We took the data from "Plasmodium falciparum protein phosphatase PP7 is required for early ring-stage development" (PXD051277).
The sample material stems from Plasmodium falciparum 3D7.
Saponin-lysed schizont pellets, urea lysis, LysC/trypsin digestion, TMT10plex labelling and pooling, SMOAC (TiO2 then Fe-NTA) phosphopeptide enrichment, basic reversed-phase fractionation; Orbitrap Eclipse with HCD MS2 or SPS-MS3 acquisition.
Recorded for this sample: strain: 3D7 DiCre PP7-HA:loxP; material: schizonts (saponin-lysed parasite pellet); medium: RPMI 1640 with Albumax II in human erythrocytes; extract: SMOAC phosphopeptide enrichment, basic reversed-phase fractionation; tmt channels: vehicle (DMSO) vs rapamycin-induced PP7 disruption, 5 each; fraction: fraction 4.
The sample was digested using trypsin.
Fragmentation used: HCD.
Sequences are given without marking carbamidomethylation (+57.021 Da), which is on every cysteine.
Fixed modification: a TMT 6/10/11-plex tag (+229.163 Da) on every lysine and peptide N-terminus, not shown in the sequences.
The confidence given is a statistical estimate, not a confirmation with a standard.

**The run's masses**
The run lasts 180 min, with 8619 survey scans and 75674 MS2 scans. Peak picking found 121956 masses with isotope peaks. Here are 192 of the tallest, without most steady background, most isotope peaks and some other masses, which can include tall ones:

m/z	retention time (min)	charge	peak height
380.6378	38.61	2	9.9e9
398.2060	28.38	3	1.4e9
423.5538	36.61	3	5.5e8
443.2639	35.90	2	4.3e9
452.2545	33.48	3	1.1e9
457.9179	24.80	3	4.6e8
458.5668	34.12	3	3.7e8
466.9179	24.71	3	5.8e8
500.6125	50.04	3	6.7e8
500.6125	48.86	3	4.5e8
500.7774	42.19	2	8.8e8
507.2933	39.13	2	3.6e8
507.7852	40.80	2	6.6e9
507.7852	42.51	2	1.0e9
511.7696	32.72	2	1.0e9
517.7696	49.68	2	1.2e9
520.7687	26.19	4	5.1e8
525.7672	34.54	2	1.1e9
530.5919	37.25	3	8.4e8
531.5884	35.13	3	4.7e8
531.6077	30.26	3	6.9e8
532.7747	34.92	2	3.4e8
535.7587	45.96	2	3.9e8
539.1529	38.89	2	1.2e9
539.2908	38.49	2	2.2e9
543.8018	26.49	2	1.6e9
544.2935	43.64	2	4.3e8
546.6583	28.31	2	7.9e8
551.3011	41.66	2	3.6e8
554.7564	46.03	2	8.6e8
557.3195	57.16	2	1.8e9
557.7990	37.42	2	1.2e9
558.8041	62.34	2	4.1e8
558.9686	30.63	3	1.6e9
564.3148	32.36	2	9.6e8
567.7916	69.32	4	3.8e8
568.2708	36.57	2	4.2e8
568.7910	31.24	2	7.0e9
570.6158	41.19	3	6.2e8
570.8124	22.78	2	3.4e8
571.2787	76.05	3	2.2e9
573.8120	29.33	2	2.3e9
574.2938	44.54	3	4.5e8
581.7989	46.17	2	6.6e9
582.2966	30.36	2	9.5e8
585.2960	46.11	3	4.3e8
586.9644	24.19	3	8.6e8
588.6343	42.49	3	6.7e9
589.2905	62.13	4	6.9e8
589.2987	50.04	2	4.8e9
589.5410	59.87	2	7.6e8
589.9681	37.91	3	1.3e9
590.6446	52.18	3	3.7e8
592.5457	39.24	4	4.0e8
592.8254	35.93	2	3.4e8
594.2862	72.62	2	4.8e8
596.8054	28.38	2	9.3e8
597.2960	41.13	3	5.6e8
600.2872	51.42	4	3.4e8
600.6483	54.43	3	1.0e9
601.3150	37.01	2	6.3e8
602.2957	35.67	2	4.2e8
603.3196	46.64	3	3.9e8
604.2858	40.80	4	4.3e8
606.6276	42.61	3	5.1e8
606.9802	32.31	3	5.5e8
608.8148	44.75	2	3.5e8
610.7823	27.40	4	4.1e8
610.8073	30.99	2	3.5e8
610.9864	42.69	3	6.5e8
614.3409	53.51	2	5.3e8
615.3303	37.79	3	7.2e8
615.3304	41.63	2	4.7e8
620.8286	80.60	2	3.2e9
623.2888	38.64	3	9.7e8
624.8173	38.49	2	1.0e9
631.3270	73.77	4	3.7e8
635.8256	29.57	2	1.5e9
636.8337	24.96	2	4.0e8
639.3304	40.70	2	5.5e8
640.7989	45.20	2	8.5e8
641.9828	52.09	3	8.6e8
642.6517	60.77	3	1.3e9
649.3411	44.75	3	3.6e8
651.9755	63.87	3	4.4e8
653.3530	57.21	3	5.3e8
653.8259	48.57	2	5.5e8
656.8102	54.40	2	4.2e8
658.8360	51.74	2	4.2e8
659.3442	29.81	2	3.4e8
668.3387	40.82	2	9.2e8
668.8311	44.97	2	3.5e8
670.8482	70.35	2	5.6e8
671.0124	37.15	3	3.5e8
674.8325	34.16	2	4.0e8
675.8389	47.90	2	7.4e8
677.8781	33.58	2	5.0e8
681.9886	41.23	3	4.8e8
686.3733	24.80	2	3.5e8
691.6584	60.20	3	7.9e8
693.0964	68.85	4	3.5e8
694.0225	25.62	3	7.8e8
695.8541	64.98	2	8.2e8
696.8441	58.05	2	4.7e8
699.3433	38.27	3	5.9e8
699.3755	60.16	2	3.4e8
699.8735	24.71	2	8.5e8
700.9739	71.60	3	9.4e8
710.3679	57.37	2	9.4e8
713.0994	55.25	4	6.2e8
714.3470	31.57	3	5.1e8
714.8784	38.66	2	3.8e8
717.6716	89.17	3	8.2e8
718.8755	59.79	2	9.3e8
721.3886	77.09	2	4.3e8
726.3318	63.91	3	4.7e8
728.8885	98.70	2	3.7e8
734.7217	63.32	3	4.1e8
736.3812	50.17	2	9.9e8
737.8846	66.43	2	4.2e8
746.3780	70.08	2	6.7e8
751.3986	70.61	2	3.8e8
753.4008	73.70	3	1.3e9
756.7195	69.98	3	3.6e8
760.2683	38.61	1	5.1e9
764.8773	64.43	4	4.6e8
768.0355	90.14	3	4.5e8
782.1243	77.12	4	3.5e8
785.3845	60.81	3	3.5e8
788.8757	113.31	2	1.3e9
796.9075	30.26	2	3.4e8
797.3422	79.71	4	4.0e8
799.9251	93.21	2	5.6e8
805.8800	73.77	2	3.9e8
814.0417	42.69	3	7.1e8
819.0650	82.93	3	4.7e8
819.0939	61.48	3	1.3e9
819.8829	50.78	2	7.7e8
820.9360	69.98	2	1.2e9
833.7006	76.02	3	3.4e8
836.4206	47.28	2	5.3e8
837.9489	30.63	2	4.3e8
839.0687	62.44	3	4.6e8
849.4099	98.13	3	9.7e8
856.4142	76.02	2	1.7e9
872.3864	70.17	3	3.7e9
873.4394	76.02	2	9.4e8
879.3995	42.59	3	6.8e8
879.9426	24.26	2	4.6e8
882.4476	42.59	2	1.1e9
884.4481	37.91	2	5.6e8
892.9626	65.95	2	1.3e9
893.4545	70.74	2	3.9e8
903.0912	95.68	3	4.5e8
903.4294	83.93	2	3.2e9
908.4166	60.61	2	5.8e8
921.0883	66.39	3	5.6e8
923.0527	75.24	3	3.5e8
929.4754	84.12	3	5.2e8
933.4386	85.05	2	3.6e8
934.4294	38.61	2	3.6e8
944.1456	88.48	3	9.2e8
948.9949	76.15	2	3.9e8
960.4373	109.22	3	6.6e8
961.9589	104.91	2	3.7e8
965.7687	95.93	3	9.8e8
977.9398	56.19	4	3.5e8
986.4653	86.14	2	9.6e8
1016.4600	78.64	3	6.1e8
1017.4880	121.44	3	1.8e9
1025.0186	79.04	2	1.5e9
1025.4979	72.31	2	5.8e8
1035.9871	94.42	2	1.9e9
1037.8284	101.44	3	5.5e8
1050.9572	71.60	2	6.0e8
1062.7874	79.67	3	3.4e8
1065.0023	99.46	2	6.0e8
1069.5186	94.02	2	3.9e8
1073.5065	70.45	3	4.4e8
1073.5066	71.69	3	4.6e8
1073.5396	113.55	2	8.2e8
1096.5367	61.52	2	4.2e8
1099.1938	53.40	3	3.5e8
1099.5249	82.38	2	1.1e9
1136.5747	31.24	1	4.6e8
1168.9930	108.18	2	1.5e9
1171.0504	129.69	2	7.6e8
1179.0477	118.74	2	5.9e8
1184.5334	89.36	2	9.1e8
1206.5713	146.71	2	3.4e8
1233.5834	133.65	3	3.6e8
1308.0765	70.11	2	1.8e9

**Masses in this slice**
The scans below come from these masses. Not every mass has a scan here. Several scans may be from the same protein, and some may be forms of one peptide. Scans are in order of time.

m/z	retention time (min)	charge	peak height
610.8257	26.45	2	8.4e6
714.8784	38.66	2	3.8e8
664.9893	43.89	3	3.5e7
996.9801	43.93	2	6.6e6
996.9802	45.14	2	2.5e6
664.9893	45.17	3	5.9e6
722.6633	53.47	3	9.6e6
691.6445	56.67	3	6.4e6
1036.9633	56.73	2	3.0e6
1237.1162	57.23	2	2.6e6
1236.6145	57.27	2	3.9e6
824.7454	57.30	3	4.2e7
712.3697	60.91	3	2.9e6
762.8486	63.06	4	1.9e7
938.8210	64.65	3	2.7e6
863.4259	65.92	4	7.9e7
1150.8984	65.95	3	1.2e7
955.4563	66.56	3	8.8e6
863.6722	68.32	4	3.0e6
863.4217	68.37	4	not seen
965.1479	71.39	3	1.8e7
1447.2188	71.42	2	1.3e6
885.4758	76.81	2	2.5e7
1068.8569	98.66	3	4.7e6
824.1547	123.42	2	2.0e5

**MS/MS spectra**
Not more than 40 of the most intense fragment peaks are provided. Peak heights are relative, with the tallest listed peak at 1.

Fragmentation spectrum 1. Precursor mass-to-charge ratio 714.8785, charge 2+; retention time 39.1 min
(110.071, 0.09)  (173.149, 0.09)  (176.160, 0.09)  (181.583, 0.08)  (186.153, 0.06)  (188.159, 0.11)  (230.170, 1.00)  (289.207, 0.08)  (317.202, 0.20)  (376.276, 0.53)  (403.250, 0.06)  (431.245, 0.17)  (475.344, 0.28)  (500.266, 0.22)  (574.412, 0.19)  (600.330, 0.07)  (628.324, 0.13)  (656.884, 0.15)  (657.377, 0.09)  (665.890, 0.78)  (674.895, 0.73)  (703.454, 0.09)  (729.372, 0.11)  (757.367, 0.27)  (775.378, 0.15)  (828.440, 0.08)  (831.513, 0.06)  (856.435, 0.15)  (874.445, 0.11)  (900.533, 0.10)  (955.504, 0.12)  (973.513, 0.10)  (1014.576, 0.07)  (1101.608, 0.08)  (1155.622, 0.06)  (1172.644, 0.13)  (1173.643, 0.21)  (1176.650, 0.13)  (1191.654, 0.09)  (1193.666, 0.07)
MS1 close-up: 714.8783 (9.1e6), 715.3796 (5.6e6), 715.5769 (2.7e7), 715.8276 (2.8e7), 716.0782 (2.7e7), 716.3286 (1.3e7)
Candidate peptides:
* SNS(ph)QEVVK (firm, 99%)
Source protein: Probable cytosolic iron-sulfur protein assembly protein CIAO1 homolog (PF3D7_1209400, Q8I5V5)
Identified fragments:
mz,ion
376.276,y1
475.344,y2
574.412,y3
703.454,y4
831.513,y5
317.202,b1
431.245,b2
900.533,y6-H3PO4
1014.576,y7-H3PO4
500.266,b3-H3PO4
628.324,b4-H3PO4
757.367,b5-H3PO4
856.435,b6-H3PO4
955.504,b7-H3PO4
289.207,a1
403.250,a2
665.890,precursor-H3PO4 2+
230.170,tag ion

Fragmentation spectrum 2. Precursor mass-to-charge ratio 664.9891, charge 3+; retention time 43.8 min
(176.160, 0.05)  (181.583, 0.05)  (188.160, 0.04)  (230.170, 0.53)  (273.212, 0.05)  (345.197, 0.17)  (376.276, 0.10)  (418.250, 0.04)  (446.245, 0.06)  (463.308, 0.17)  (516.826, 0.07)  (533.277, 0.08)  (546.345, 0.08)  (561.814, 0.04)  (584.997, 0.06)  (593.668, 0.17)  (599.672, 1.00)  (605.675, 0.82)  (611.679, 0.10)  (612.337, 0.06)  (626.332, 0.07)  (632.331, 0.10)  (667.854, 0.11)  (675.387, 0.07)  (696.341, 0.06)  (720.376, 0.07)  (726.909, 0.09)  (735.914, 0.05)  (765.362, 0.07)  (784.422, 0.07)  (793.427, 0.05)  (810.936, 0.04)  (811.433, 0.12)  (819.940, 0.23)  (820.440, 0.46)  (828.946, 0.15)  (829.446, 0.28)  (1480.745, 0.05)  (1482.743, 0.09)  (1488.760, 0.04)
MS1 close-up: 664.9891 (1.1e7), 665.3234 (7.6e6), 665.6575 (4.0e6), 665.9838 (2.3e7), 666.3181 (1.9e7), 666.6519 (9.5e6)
Candidate peptides:
* DTSYS(ph)KET(ph)SK (firm, 98%)
Source protein: Probable cytosolic iron-sulfur protein assembly protein CIAO1 homolog (PF3D7_1209400, Q8I5V5)
Identified fragments:
mz,ion
376.276,y1
463.308,y2
345.197,b1
446.245,b2
533.277,b3
696.341,b4
546.345,y3-H3PO4
675.387,y4-H3PO4
516.826,y5-H3PO4 2+
765.362,b5-H3PO4
561.814,b6-H3PO4 2+
626.332,b7-H3PO4 2+
418.250,a2
632.331,precursor-H3PO4 3+
230.170,tag ion

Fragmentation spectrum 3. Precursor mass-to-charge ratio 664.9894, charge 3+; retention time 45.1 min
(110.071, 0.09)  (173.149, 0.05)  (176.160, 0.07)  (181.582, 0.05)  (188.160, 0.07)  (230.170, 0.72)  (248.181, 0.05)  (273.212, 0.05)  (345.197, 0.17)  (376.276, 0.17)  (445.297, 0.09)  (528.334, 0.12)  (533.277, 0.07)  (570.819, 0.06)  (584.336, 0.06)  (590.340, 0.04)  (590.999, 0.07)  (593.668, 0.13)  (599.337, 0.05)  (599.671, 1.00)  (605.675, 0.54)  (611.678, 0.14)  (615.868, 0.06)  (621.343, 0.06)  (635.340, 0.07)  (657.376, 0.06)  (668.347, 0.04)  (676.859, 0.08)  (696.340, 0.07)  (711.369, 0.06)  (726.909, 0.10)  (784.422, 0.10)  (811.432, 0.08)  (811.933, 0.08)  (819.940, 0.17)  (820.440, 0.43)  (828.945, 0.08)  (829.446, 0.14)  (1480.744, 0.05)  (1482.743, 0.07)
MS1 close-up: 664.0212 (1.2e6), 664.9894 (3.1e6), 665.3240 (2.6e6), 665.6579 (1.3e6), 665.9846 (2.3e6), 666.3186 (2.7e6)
Same precursor as scan 2. A modification may sit on another residue here, which would move the fragments between the two sites. Recurring here: scan 2's b1, b3, b4 and y1.
Candidate peptides:
* DTSYSKET(ph)S(ph)K (good, 90%)
Source protein: Probable cytosolic iron-sulfur protein assembly protein CIAO1 homolog (PF3D7_1209400, Q8I5V5)
Identified fragments:
mz,ion
376.276,y1
345.197,b1
533.277,b3
696.340,b4
570.819,b6 2+
635.340,b7 2+
445.297,y2-H3PO4
676.859,b8-H3PO4 2+
668.347,a4
230.170,tag ion

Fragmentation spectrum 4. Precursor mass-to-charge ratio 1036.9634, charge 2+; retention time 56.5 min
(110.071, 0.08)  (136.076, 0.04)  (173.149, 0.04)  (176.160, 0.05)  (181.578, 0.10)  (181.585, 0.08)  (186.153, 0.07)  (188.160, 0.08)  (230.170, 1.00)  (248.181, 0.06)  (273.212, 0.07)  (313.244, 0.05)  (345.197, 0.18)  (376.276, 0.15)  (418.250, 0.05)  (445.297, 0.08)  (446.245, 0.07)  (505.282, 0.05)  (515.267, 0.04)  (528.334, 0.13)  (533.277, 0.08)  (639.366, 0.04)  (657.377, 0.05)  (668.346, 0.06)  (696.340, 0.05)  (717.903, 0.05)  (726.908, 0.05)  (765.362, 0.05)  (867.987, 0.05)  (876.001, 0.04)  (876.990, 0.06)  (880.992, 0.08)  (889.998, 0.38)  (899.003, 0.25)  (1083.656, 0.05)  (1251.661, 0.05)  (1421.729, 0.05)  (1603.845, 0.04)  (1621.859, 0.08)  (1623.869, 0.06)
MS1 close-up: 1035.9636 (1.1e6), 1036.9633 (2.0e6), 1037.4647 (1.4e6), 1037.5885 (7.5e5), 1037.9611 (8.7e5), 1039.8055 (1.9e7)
Against scan 3, this peptide measures about 79.97 Da heavier. Shared peaks include that scan's b1, b3, b4 and y1.
Candidate peptides:
* DTSYS(ph)KET(ph)S(ph)K (firm, 98%)
Source protein: Probable cytosolic iron-sulfur protein assembly protein CIAO1 homolog (PF3D7_1209400, Q8I5V5)
Identified fragments:
mz,ion
376.276,y1
345.197,b1
446.245,b2
533.277,b3
696.340,b4
445.297,y2-H3PO4
515.267,b3-H2O
765.362,b5-H3PO4
1251.661,b7-H3PO4
418.250,a2
505.282,a3
668.346,a4
136.076,Imm-Y
230.170,tag ion

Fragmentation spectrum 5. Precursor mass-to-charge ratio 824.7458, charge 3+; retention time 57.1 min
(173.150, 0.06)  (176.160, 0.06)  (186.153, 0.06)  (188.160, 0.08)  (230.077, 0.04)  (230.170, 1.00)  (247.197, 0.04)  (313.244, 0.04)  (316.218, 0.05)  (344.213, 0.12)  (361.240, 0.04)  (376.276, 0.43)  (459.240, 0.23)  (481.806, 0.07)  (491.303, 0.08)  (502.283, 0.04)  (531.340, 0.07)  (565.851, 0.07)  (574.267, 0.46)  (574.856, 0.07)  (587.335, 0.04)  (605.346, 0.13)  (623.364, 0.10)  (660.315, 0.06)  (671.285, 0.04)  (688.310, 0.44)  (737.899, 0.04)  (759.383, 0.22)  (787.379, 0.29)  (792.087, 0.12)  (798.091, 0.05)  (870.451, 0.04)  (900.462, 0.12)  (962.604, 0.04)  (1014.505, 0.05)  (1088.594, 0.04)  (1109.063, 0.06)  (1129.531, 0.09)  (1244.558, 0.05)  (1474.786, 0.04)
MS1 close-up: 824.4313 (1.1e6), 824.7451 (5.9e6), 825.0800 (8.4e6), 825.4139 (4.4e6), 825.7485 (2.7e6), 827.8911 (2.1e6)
Candidate peptides:
* NDDNVINDDS(ph)VKNDK (firm, 99%)
Source protein: Probable cytosolic iron-sulfur protein assembly protein CIAO1 homolog (PF3D7_1209400, Q8I5V5)
Identified fragments:
mz,ion
376.276,y1
491.303,y2
605.346,y3
962.604,y4
481.806,y4 2+
531.340,y5 2+
344.213,b1
459.240,b2
574.267,b3
688.310,b4
787.379,b5
900.462,b6
1014.505,b7
1129.531,b8
1244.558,b9
587.335,y3-H2O
565.851,y6-H3PO4 2+
623.364,y7-H3PO4 2+
1474.786,y9-H3PO4
737.899,y9-H3PO4 2+
671.285,b4-NH3
316.218,a1
660.315,a4
759.383,a5
792.087,precursor-H3PO4 3+
230.077,int DN
230.170,tag ion

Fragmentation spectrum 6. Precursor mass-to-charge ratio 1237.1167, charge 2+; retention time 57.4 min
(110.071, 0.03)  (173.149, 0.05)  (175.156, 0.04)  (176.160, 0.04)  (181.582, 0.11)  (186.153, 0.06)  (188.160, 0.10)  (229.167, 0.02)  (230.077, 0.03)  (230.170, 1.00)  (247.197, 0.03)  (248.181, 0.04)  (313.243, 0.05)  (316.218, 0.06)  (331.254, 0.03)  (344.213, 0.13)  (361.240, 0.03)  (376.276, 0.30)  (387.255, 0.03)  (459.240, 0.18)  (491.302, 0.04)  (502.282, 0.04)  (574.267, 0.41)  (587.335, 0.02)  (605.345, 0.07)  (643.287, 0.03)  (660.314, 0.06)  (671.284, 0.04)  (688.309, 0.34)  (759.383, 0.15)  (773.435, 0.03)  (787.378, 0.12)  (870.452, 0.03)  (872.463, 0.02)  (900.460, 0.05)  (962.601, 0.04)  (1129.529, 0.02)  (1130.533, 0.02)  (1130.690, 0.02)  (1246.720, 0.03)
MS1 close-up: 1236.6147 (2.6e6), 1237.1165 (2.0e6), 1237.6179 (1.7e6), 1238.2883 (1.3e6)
Candidate peptides:
* NDDNVINDDS(ph)VKNDK as its M+1 isotope (firm, 99%)
Source protein: Probable cytosolic iron-sulfur protein assembly protein CIAO1 homolog (PF3D7_1209400, Q8I5V5)
Identified fragments:
mz,ion
376.276,y1
491.302,y2
605.345,y3
962.601,y4
344.213,b1
459.240,b2
574.267,b3
688.309,b4
787.378,b5
900.460,b6
1129.529,b8
587.335,y3-H2O
1130.690,y6-H3PO4
671.284,b4-NH3
316.218,a1
660.314,a4
759.383,a5
872.463,a6
230.077,int DN
230.170,tag ion
1130.533,b8 isotope

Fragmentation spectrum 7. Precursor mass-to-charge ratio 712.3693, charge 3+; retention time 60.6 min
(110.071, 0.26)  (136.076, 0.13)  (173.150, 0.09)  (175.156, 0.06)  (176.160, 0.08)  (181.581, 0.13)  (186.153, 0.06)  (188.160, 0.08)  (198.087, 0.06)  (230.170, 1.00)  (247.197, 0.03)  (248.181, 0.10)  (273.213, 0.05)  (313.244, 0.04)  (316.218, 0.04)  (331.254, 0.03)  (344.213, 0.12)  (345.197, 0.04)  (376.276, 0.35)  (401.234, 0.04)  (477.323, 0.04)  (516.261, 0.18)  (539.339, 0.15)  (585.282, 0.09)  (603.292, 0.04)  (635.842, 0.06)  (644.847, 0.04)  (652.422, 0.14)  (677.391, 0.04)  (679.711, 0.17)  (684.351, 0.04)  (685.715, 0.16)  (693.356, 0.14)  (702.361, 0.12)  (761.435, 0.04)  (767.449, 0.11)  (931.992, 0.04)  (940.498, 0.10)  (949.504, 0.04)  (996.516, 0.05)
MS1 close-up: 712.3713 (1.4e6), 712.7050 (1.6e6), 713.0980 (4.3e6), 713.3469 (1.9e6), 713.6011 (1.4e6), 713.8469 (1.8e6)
Candidate peptides:
* NGDS(ph)VKNDDIYK (firm, 99%)
Source protein: Probable cytosolic iron-sulfur protein assembly protein CIAO1 homolog (PF3D7_1209400, Q8I5V5)
Identified fragments:
mz,ion
376.276,y1
539.339,y2
652.422,y3
767.449,y4
996.516,y6
677.391,y7 2+
344.213,b1
401.234,b2
516.261,b3
761.435,y9-H3PO4 2+
585.282,b4-H3PO4
684.351,b5-H3PO4
635.842,b8-H3PO4 2+
693.356,b9-H3PO4 2+
316.218,a1
679.711,precursor-H3PO4 3+
702.361,int KNDD
136.076,Imm-Y
230.170,tag ion

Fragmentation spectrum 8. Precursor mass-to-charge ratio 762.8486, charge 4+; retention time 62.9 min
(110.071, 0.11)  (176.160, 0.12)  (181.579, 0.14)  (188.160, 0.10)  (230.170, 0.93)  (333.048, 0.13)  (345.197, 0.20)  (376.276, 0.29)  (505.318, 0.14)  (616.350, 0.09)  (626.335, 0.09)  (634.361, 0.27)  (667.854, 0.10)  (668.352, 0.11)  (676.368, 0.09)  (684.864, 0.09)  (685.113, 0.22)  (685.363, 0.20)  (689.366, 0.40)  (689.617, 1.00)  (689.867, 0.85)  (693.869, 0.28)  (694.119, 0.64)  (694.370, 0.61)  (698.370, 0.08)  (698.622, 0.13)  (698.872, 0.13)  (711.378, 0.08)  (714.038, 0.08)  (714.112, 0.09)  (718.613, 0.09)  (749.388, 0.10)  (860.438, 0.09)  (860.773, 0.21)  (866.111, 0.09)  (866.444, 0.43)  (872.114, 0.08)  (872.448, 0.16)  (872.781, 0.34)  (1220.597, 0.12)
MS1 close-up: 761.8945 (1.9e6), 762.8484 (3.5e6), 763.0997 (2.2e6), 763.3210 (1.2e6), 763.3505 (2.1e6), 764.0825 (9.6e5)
Candidate peptides:
* DTS(ph)YSKET(ph)S(ph)KNMDEEK (speculative, 25%)
* DT(ph)SYSKET(ph)S(ph)KNMDEEK (speculative, 15%)
* DTSY(ph)SKET(ph)S(ph)KNMDEEK (speculative, 5%)
* DTSYS(ph)KET(ph)S(ph)KNMDEEK (speculative, 5%)
Source protein: Probable cytosolic iron-sulfur protein assembly protein CIAO1 homolog (PF3D7_1209400, Q8I5V5), if the peptide is right
Identified fragments under the best match:
mz,ion
376.276,y1
505.318,y2
634.361,y3
749.388,y4
676.368,y7 2+
345.197,b1
1220.597,b6
616.350,y3-H2O
667.854,y7-NH3 2+
626.335,b7-H3PO4 2+
230.170,tag ion
668.352,y7-NH3 2+ isotope

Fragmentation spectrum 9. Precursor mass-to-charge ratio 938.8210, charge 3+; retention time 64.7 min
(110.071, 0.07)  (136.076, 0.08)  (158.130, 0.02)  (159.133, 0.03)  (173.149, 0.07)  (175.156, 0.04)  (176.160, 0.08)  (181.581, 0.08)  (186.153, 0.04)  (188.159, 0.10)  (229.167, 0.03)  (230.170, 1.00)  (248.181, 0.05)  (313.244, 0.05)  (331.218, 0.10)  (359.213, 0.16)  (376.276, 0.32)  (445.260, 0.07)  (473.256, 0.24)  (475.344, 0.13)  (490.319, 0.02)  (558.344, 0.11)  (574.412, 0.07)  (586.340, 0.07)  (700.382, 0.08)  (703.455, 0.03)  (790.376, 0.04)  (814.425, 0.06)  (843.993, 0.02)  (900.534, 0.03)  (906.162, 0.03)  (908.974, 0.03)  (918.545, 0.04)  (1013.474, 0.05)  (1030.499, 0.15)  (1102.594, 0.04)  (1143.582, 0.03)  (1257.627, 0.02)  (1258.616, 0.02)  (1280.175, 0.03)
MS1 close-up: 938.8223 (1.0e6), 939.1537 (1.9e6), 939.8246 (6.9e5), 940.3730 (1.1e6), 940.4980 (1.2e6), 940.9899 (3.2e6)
Relative to scan 1, this peptide measures about 1385.70 Da heavier. The peaks in common include scan 1's y1, y2, y3 and y4.
Candidate peptides:
* ENINNTDINKSN(deam)S(ph)QEVVK (good, 85%)
Source protein: Probable cytosolic iron-sulfur protein assembly protein CIAO1 homolog (PF3D7_1209400, Q8I5V5)
Identified fragments:
mz,ion
376.276,y1
475.344,y2
574.412,y3
703.455,y4
359.213,b1
473.256,b2
586.340,b3
700.382,b4
814.425,b5
1030.499,b7
1143.582,b8
1257.627,b9
908.974,b12 2+
900.534,y6-H3PO4
1102.594,y8-H3PO4
843.993,y11-H3PO4 2+
1013.474,b7-NH3
331.218,a1
445.260,a2
558.344,a3
906.162,precursor-H3PO4 3+
230.170,tag ion

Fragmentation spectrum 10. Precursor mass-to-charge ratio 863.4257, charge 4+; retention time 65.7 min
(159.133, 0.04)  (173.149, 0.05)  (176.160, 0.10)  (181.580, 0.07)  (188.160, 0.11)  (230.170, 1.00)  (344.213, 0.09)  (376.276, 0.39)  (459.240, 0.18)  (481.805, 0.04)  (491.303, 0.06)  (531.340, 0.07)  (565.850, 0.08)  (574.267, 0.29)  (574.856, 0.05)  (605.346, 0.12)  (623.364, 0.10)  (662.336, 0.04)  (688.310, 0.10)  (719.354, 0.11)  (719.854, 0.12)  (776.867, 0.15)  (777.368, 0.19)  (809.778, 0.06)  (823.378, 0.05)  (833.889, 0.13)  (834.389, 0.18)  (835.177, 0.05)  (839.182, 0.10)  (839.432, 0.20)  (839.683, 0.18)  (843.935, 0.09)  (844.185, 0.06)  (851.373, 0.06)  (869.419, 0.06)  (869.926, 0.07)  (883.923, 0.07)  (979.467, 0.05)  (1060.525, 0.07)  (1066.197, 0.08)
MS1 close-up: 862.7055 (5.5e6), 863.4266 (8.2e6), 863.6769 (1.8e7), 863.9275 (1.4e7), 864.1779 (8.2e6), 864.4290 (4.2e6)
Against scan 5, the neutral mass is about 978.46 Da heavier. Recurring here: scan 5's b2, b3, b4, y1, y2, y3, y4 2+ and y5 2+.
Candidate peptides:
* NDDNYKNDDNVINDDS(ph)VKNDK (firm, 99%)
Source protein: Probable cytosolic iron-sulfur protein assembly protein CIAO1 homolog (PF3D7_1209400, Q8I5V5)
Identified fragments:
mz,ion
376.276,y1
491.303,y2
605.346,y3
481.805,y4 2+
531.340,y5 2+
344.213,b1
459.240,b2
574.267,b3
688.310,b4
851.373,b5
719.354,b8 2+
776.867,b9 2+
833.889,b10 2+
565.850,y6-H3PO4 2+
623.364,y7-H3PO4 2+
823.378,a5
230.170,tag ion
719.854,b8 2+ isotope
777.368,b9 2+ isotope
834.389,b10 2+ isotope

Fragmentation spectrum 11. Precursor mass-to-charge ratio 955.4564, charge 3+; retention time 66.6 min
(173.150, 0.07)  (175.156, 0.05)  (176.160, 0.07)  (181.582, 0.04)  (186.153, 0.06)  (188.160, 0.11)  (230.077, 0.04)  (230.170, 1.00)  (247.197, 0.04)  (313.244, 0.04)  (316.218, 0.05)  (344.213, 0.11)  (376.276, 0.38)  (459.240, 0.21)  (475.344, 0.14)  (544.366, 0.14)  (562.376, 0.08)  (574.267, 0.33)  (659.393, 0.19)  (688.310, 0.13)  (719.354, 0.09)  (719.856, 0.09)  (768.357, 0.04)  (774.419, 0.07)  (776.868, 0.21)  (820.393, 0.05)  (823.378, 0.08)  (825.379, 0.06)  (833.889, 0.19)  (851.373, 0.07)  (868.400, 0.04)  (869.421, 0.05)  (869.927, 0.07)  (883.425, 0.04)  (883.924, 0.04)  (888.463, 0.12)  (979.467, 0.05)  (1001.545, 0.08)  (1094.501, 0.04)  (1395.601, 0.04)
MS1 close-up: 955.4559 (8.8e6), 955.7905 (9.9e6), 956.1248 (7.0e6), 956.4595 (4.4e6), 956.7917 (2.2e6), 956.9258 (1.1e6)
Compared with scan 10, this peptide measures about 586.33 Da lighter. Shared peaks include that scan's b2, b3, b4, b5, b8 2+, b9 2+, b10 2+ and y1.
Candidate peptides:
* NDDNYKNDDNVINDDS(ph)VK (firm, 99%)
Source protein: Probable cytosolic iron-sulfur protein assembly protein CIAO1 homolog (PF3D7_1209400, Q8I5V5)
Identified fragments:
mz,ion
376.276,y1
475.344,y2
344.213,b1
459.240,b2
574.267,b3
688.310,b4
851.373,b5
719.354,b8 2+
776.868,b9 2+
833.889,b10 2+
883.425,b11 2+
544.366,y3-H3PO4
659.393,y4-H3PO4
774.419,y5-H3PO4
888.463,y6-H3PO4
1001.545,y7-H3PO4
768.357,b9-NH3 2+
825.379,b10-NH3 2+
316.218,a1
823.378,a5
230.077,int DN
230.170,tag ion
719.856,b8 2+ isotope
883.924,b11 2+ isotope

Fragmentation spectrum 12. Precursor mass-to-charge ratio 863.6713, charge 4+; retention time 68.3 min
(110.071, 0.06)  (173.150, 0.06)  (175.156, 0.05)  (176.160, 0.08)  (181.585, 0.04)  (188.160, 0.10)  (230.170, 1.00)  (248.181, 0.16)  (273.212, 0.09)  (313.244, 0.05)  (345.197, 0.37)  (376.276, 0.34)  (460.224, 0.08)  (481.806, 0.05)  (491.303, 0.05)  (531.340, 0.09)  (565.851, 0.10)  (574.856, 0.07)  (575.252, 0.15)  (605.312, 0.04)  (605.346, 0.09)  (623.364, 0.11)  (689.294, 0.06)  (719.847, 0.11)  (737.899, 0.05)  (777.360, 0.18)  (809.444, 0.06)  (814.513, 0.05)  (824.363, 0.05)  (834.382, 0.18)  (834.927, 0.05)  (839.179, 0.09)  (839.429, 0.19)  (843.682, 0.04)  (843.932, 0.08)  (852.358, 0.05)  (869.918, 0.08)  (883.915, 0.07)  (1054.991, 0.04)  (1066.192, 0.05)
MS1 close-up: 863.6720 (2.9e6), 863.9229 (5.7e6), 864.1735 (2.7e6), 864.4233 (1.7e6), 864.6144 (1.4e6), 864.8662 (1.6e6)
Against scan 10, the neutral mass is about 0.98 Da heavier. Recurring here: that scan's y1, y2, y3, y4 2+ and y5 2+. Moved by the same mass: that scan's b1 to 345.197, b2 to 460.224, b3 to 575.252, b4 to 689.294.
Candidate peptides:
* N(deam)DDNY(ph)KNDDNVINDDSVKNDK (good, 90%)
Source protein: Probable cytosolic iron-sulfur protein assembly protein CIAO1 homolog (PF3D7_1209400, Q8I5V5)
Identified fragments:
mz,ion
376.276,y1
491.303,y2
605.346,y3
481.806,y4 2+
531.340,y5 2+
574.856,y6 2+
345.197,b1
460.224,b2
575.252,b3
689.294,b4
565.851,y6-H2O 2+
623.364,y7-H2O 2+
737.899,y9-H2O 2+
839.179,precursor-H3PO4 4+
230.170,tag ion
839.429,precursor-H3PO4 4+ isotope

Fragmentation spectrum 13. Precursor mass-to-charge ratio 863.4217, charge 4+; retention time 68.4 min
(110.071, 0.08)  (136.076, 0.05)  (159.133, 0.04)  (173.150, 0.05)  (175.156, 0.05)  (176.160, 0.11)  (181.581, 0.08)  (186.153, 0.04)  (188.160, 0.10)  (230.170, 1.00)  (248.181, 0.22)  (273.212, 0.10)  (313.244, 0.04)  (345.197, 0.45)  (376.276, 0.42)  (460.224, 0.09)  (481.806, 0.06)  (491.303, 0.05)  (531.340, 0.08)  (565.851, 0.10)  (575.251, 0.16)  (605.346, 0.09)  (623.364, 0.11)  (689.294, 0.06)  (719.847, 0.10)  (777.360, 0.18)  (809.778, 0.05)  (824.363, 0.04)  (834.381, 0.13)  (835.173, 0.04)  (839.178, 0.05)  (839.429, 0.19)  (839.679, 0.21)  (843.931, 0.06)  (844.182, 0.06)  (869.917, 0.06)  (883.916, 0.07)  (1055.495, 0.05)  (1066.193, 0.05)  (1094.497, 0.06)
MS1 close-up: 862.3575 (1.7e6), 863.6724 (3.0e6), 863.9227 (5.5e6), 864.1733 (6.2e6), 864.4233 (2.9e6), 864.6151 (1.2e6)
Same precursor as scan 10, but 3 min later. Recurring here: that scan's y1, y2, y3, y4 2+ and y5 2+.
Candidate peptides:
* NDDNYKNDDNVINDDS(ph)VKNDK (good, 85%)
Source protein: Probable cytosolic iron-sulfur protein assembly protein CIAO1 homolog (PF3D7_1209400, Q8I5V5)
Identified fragments:
mz,ion
376.276,y1
491.303,y2
605.346,y3
481.806,y4 2+
531.340,y5 2+
565.851,y6-H3PO4 2+
623.364,y7-H3PO4 2+
136.076,Imm-Y
230.170,tag ion

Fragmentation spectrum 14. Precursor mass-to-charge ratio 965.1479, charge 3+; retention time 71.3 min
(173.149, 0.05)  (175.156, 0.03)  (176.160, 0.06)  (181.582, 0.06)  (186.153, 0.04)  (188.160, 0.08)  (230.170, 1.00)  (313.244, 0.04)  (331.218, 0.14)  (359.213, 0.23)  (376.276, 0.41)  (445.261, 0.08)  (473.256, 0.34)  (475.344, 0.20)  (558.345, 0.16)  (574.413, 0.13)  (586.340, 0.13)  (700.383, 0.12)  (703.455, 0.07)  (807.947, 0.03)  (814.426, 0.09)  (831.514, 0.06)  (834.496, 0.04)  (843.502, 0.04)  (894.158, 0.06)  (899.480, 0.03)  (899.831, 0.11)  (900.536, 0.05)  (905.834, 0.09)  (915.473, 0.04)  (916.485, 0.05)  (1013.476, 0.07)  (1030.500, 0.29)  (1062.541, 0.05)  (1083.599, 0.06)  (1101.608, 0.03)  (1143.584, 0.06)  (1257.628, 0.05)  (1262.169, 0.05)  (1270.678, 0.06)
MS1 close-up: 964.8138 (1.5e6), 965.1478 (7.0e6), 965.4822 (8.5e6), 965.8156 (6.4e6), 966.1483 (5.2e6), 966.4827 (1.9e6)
Against scan 9, this peptide measures about 78.98 Da heavier. The peaks in common include scan 9's b5, b7, b8, b9, y1, y2, y3 and y4.
Candidate peptides:
* ENINNTDINKS(ph)NS(ph)QEVVK (firm, 99%)
Source protein: Probable cytosolic iron-sulfur protein assembly protein CIAO1 homolog (PF3D7_1209400, Q8I5V5)
Identified fragments:
mz,ion
376.276,y1
475.344,y2
574.413,y3
703.455,y4
831.514,y5
359.213,b1
473.256,b2
586.340,b3
700.383,b4
814.426,b5
915.473,b6
1030.500,b7
1143.584,b8
1257.628,b9
807.947,b10 2+
900.536,y6-H3PO4
1013.476,b7-NH3
899.480,b12-H3PO4 2+
331.218,a1
445.261,a2
558.345,a3
230.170,tag ion

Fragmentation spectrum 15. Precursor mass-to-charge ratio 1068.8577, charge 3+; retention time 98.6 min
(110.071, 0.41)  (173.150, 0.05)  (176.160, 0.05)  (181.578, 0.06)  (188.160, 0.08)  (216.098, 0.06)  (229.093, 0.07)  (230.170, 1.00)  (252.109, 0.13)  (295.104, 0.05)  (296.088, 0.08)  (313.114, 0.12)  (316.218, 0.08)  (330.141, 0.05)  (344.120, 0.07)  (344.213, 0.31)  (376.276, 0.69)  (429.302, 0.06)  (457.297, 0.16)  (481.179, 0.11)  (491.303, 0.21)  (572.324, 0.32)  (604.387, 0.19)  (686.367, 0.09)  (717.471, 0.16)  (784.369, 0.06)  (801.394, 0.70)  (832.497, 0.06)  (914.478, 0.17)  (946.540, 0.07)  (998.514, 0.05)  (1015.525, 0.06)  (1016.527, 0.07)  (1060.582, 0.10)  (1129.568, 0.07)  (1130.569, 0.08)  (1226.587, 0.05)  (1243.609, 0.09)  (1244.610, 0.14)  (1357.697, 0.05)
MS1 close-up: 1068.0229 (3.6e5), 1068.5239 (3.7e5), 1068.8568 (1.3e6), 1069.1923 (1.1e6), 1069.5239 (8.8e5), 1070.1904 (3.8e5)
Candidate peptides:
* NLDNDITNNIQS(ph)DQIHNNDILDK (firm, 99%)
Source protein: Probable cytosolic iron-sulfur protein assembly protein CIAO1 homolog (PF3D7_1209400, Q8I5V5)
Identified fragments:
mz,ion
376.276,y1
491.303,y2
604.387,y3
717.471,y4
832.497,y5
946.540,y6
1060.582,y7
344.213,b1
457.297,b2
572.324,b3
686.367,b4
801.394,b5
914.478,b6
1015.525,b7
1129.568,b8
1243.609,b9
784.369,b5-NH3
1226.587,b9-NH3
316.218,a1
429.302,a2
216.098,int TN
229.093,int NN
252.109,int HN
330.141,int TNN
344.120,int NND
481.179,int HNND
110.071,Imm-H
230.170,tag ion
1016.527,b7 isotope
1130.569,b8 isotope
1244.610,b9 isotope

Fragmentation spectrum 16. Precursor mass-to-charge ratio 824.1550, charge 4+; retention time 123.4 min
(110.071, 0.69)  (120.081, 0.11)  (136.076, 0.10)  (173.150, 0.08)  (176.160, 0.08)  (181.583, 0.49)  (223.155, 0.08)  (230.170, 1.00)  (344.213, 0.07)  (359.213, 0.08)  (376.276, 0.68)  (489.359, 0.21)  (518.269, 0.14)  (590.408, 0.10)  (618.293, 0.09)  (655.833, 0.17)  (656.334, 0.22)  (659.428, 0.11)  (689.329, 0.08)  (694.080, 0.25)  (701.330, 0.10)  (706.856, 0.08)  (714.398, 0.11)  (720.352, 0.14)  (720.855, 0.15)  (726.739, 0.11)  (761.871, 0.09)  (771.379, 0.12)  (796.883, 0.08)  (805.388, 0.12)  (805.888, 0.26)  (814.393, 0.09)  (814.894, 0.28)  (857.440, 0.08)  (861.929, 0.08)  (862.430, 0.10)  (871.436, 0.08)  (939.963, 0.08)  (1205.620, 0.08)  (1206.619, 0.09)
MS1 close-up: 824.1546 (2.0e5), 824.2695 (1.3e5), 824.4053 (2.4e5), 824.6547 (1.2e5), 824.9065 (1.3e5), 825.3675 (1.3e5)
Candidate peptides:
* REYVEEFQET(ph)SLHISEDTNSTIK (tentative, 45%)
* REYVEEFQETSLHISEDTNS(ph)TIK (speculative, 25%)
* REYVEEFQETS(ph)LHISEDTNSTIK (speculative, 10%)
* REYVEEFQETSLHIS(ph)EDTNSTIK (speculative, 5%)
Source protein: Probable cytosolic iron-sulfur protein assembly protein CIAO1 homolog (PF3D7_1209400, Q8I5V5)
Identified fragments under the best match:
mz,ion
376.276,y1
489.359,y2
590.408,y3
518.269,b6 2+
655.833,b8 2+
720.352,b9 2+
659.428,y4-H2O
1205.620,y9-H2O
761.871,b10-H3PO4 2+
805.388,b11-H3PO4 2+
861.929,b12-H3PO4 2+
110.071,Imm-H
120.081,Imm-F
136.076,Imm-Y
230.170,tag ion
656.334,b8 2+ isotope
720.855,b9 2+ isotope
862.430,b12-H3PO4 2+ isotope
1206.619,y9-H2O isotope

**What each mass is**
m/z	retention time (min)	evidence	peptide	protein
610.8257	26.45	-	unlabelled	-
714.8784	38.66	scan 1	SNS(ph)QEVVK	Probable cytosolic iron-sulfur protein assembly protein CIAO1 homolog (Q8I5V5)
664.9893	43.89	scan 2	DTSYS(ph)KET(ph)SK	Probable cytosolic iron-sulfur protein assembly protein CIAO1 homolog (Q8I5V5)
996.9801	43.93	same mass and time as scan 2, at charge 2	DTSYS(ph)KET(ph)SK	Probable cytosolic iron-sulfur protein assembly protein CIAO1 homolog (Q8I5V5)
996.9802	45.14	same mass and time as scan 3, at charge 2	DTSYSKET(ph)S(ph)K	Probable cytosolic iron-sulfur protein assembly protein CIAO1 homolog (Q8I5V5)
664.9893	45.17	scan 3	DTSYSKET(ph)S(ph)K	Probable cytosolic iron-sulfur protein assembly protein CIAO1 homolog (Q8I5V5)
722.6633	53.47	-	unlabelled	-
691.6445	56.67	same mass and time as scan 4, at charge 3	DTSYS(ph)KET(ph)S(ph)K	Probable cytosolic iron-sulfur protein assembly protein CIAO1 homolog (Q8I5V5)
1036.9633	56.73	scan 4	DTSYS(ph)KET(ph)S(ph)K	Probable cytosolic iron-sulfur protein assembly protein CIAO1 homolog (Q8I5V5)
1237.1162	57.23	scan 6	NDDNVINDDS(ph)VKNDK as its M+1 isotope	Probable cytosolic iron-sulfur protein assembly protein CIAO1 homolog (Q8I5V5)
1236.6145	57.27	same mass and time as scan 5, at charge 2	NDDNVINDDS(ph)VKNDK	Probable cytosolic iron-sulfur protein assembly protein CIAO1 homolog (Q8I5V5)
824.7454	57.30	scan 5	NDDNVINDDS(ph)VKNDK	Probable cytosolic iron-sulfur protein assembly protein CIAO1 homolog (Q8I5V5)
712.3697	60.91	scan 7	NGDS(ph)VKNDDIYK	Probable cytosolic iron-sulfur protein assembly protein CIAO1 homolog (Q8I5V5)
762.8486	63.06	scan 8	DTS(ph)YSKET(ph)S(ph)KNMDEEK (only a guess)	Probable cytosolic iron-sulfur protein assembly protein CIAO1 homolog (Q8I5V5), if the peptide is right
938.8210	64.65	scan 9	ENINNTDINKSN(deam)S(ph)QEVVK	Probable cytosolic iron-sulfur protein assembly protein CIAO1 homolog (Q8I5V5)
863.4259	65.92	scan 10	NDDNYKNDDNVINDDS(ph)VKNDK	Probable cytosolic iron-sulfur protein assembly protein CIAO1 homolog (Q8I5V5)
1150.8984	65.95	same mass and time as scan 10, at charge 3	NDDNYKNDDNVINDDS(ph)VKNDK	Probable cytosolic iron-sulfur protein assembly protein CIAO1 homolog (Q8I5V5)
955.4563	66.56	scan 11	NDDNYKNDDNVINDDS(ph)VK	Probable cytosolic iron-sulfur protein assembly protein CIAO1 homolog (Q8I5V5)
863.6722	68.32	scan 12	N(deam)DDNY(ph)KNDDNVINDDSVKNDK	Probable cytosolic iron-sulfur protein assembly protein CIAO1 homolog (Q8I5V5)
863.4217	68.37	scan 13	NDDNYKNDDNVINDDS(ph)VKNDK	Probable cytosolic iron-sulfur protein assembly protein CIAO1 homolog (Q8I5V5)
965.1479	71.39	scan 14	ENINNTDINKS(ph)NS(ph)QEVVK	Probable cytosolic iron-sulfur protein assembly protein CIAO1 homolog (Q8I5V5)
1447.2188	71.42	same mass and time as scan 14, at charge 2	ENINNTDINKS(ph)NS(ph)QEVVK	Probable cytosolic iron-sulfur protein assembly protein CIAO1 homolog (Q8I5V5)
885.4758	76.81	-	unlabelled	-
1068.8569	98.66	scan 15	NLDNDITNNIQS(ph)DQIHNNDILDK	Probable cytosolic iron-sulfur protein assembly protein CIAO1 homolog (Q8I5V5)
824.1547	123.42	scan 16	REYVEEFQET(ph)SLHISEDTNSTIK (site uncertain)	Probable cytosolic iron-sulfur protein assembly protein CIAO1 homolog (Q8I5V5)

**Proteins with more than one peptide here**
- Scans 1, 2, 3, 4, 5, 6, 7, 9, 10, 11, 12, 13, 14, 15 and 16: 9 peptides of Probable cytosolic iron-sulfur protein assembly protein CIAO1 homolog (PF3D7_1209400, Q8I5V5). These scans cover residues 234-245, 252-272, 412-421, 496-513, 623-645 and 660-682 of its 792 residues. Scan 8 may belong here too.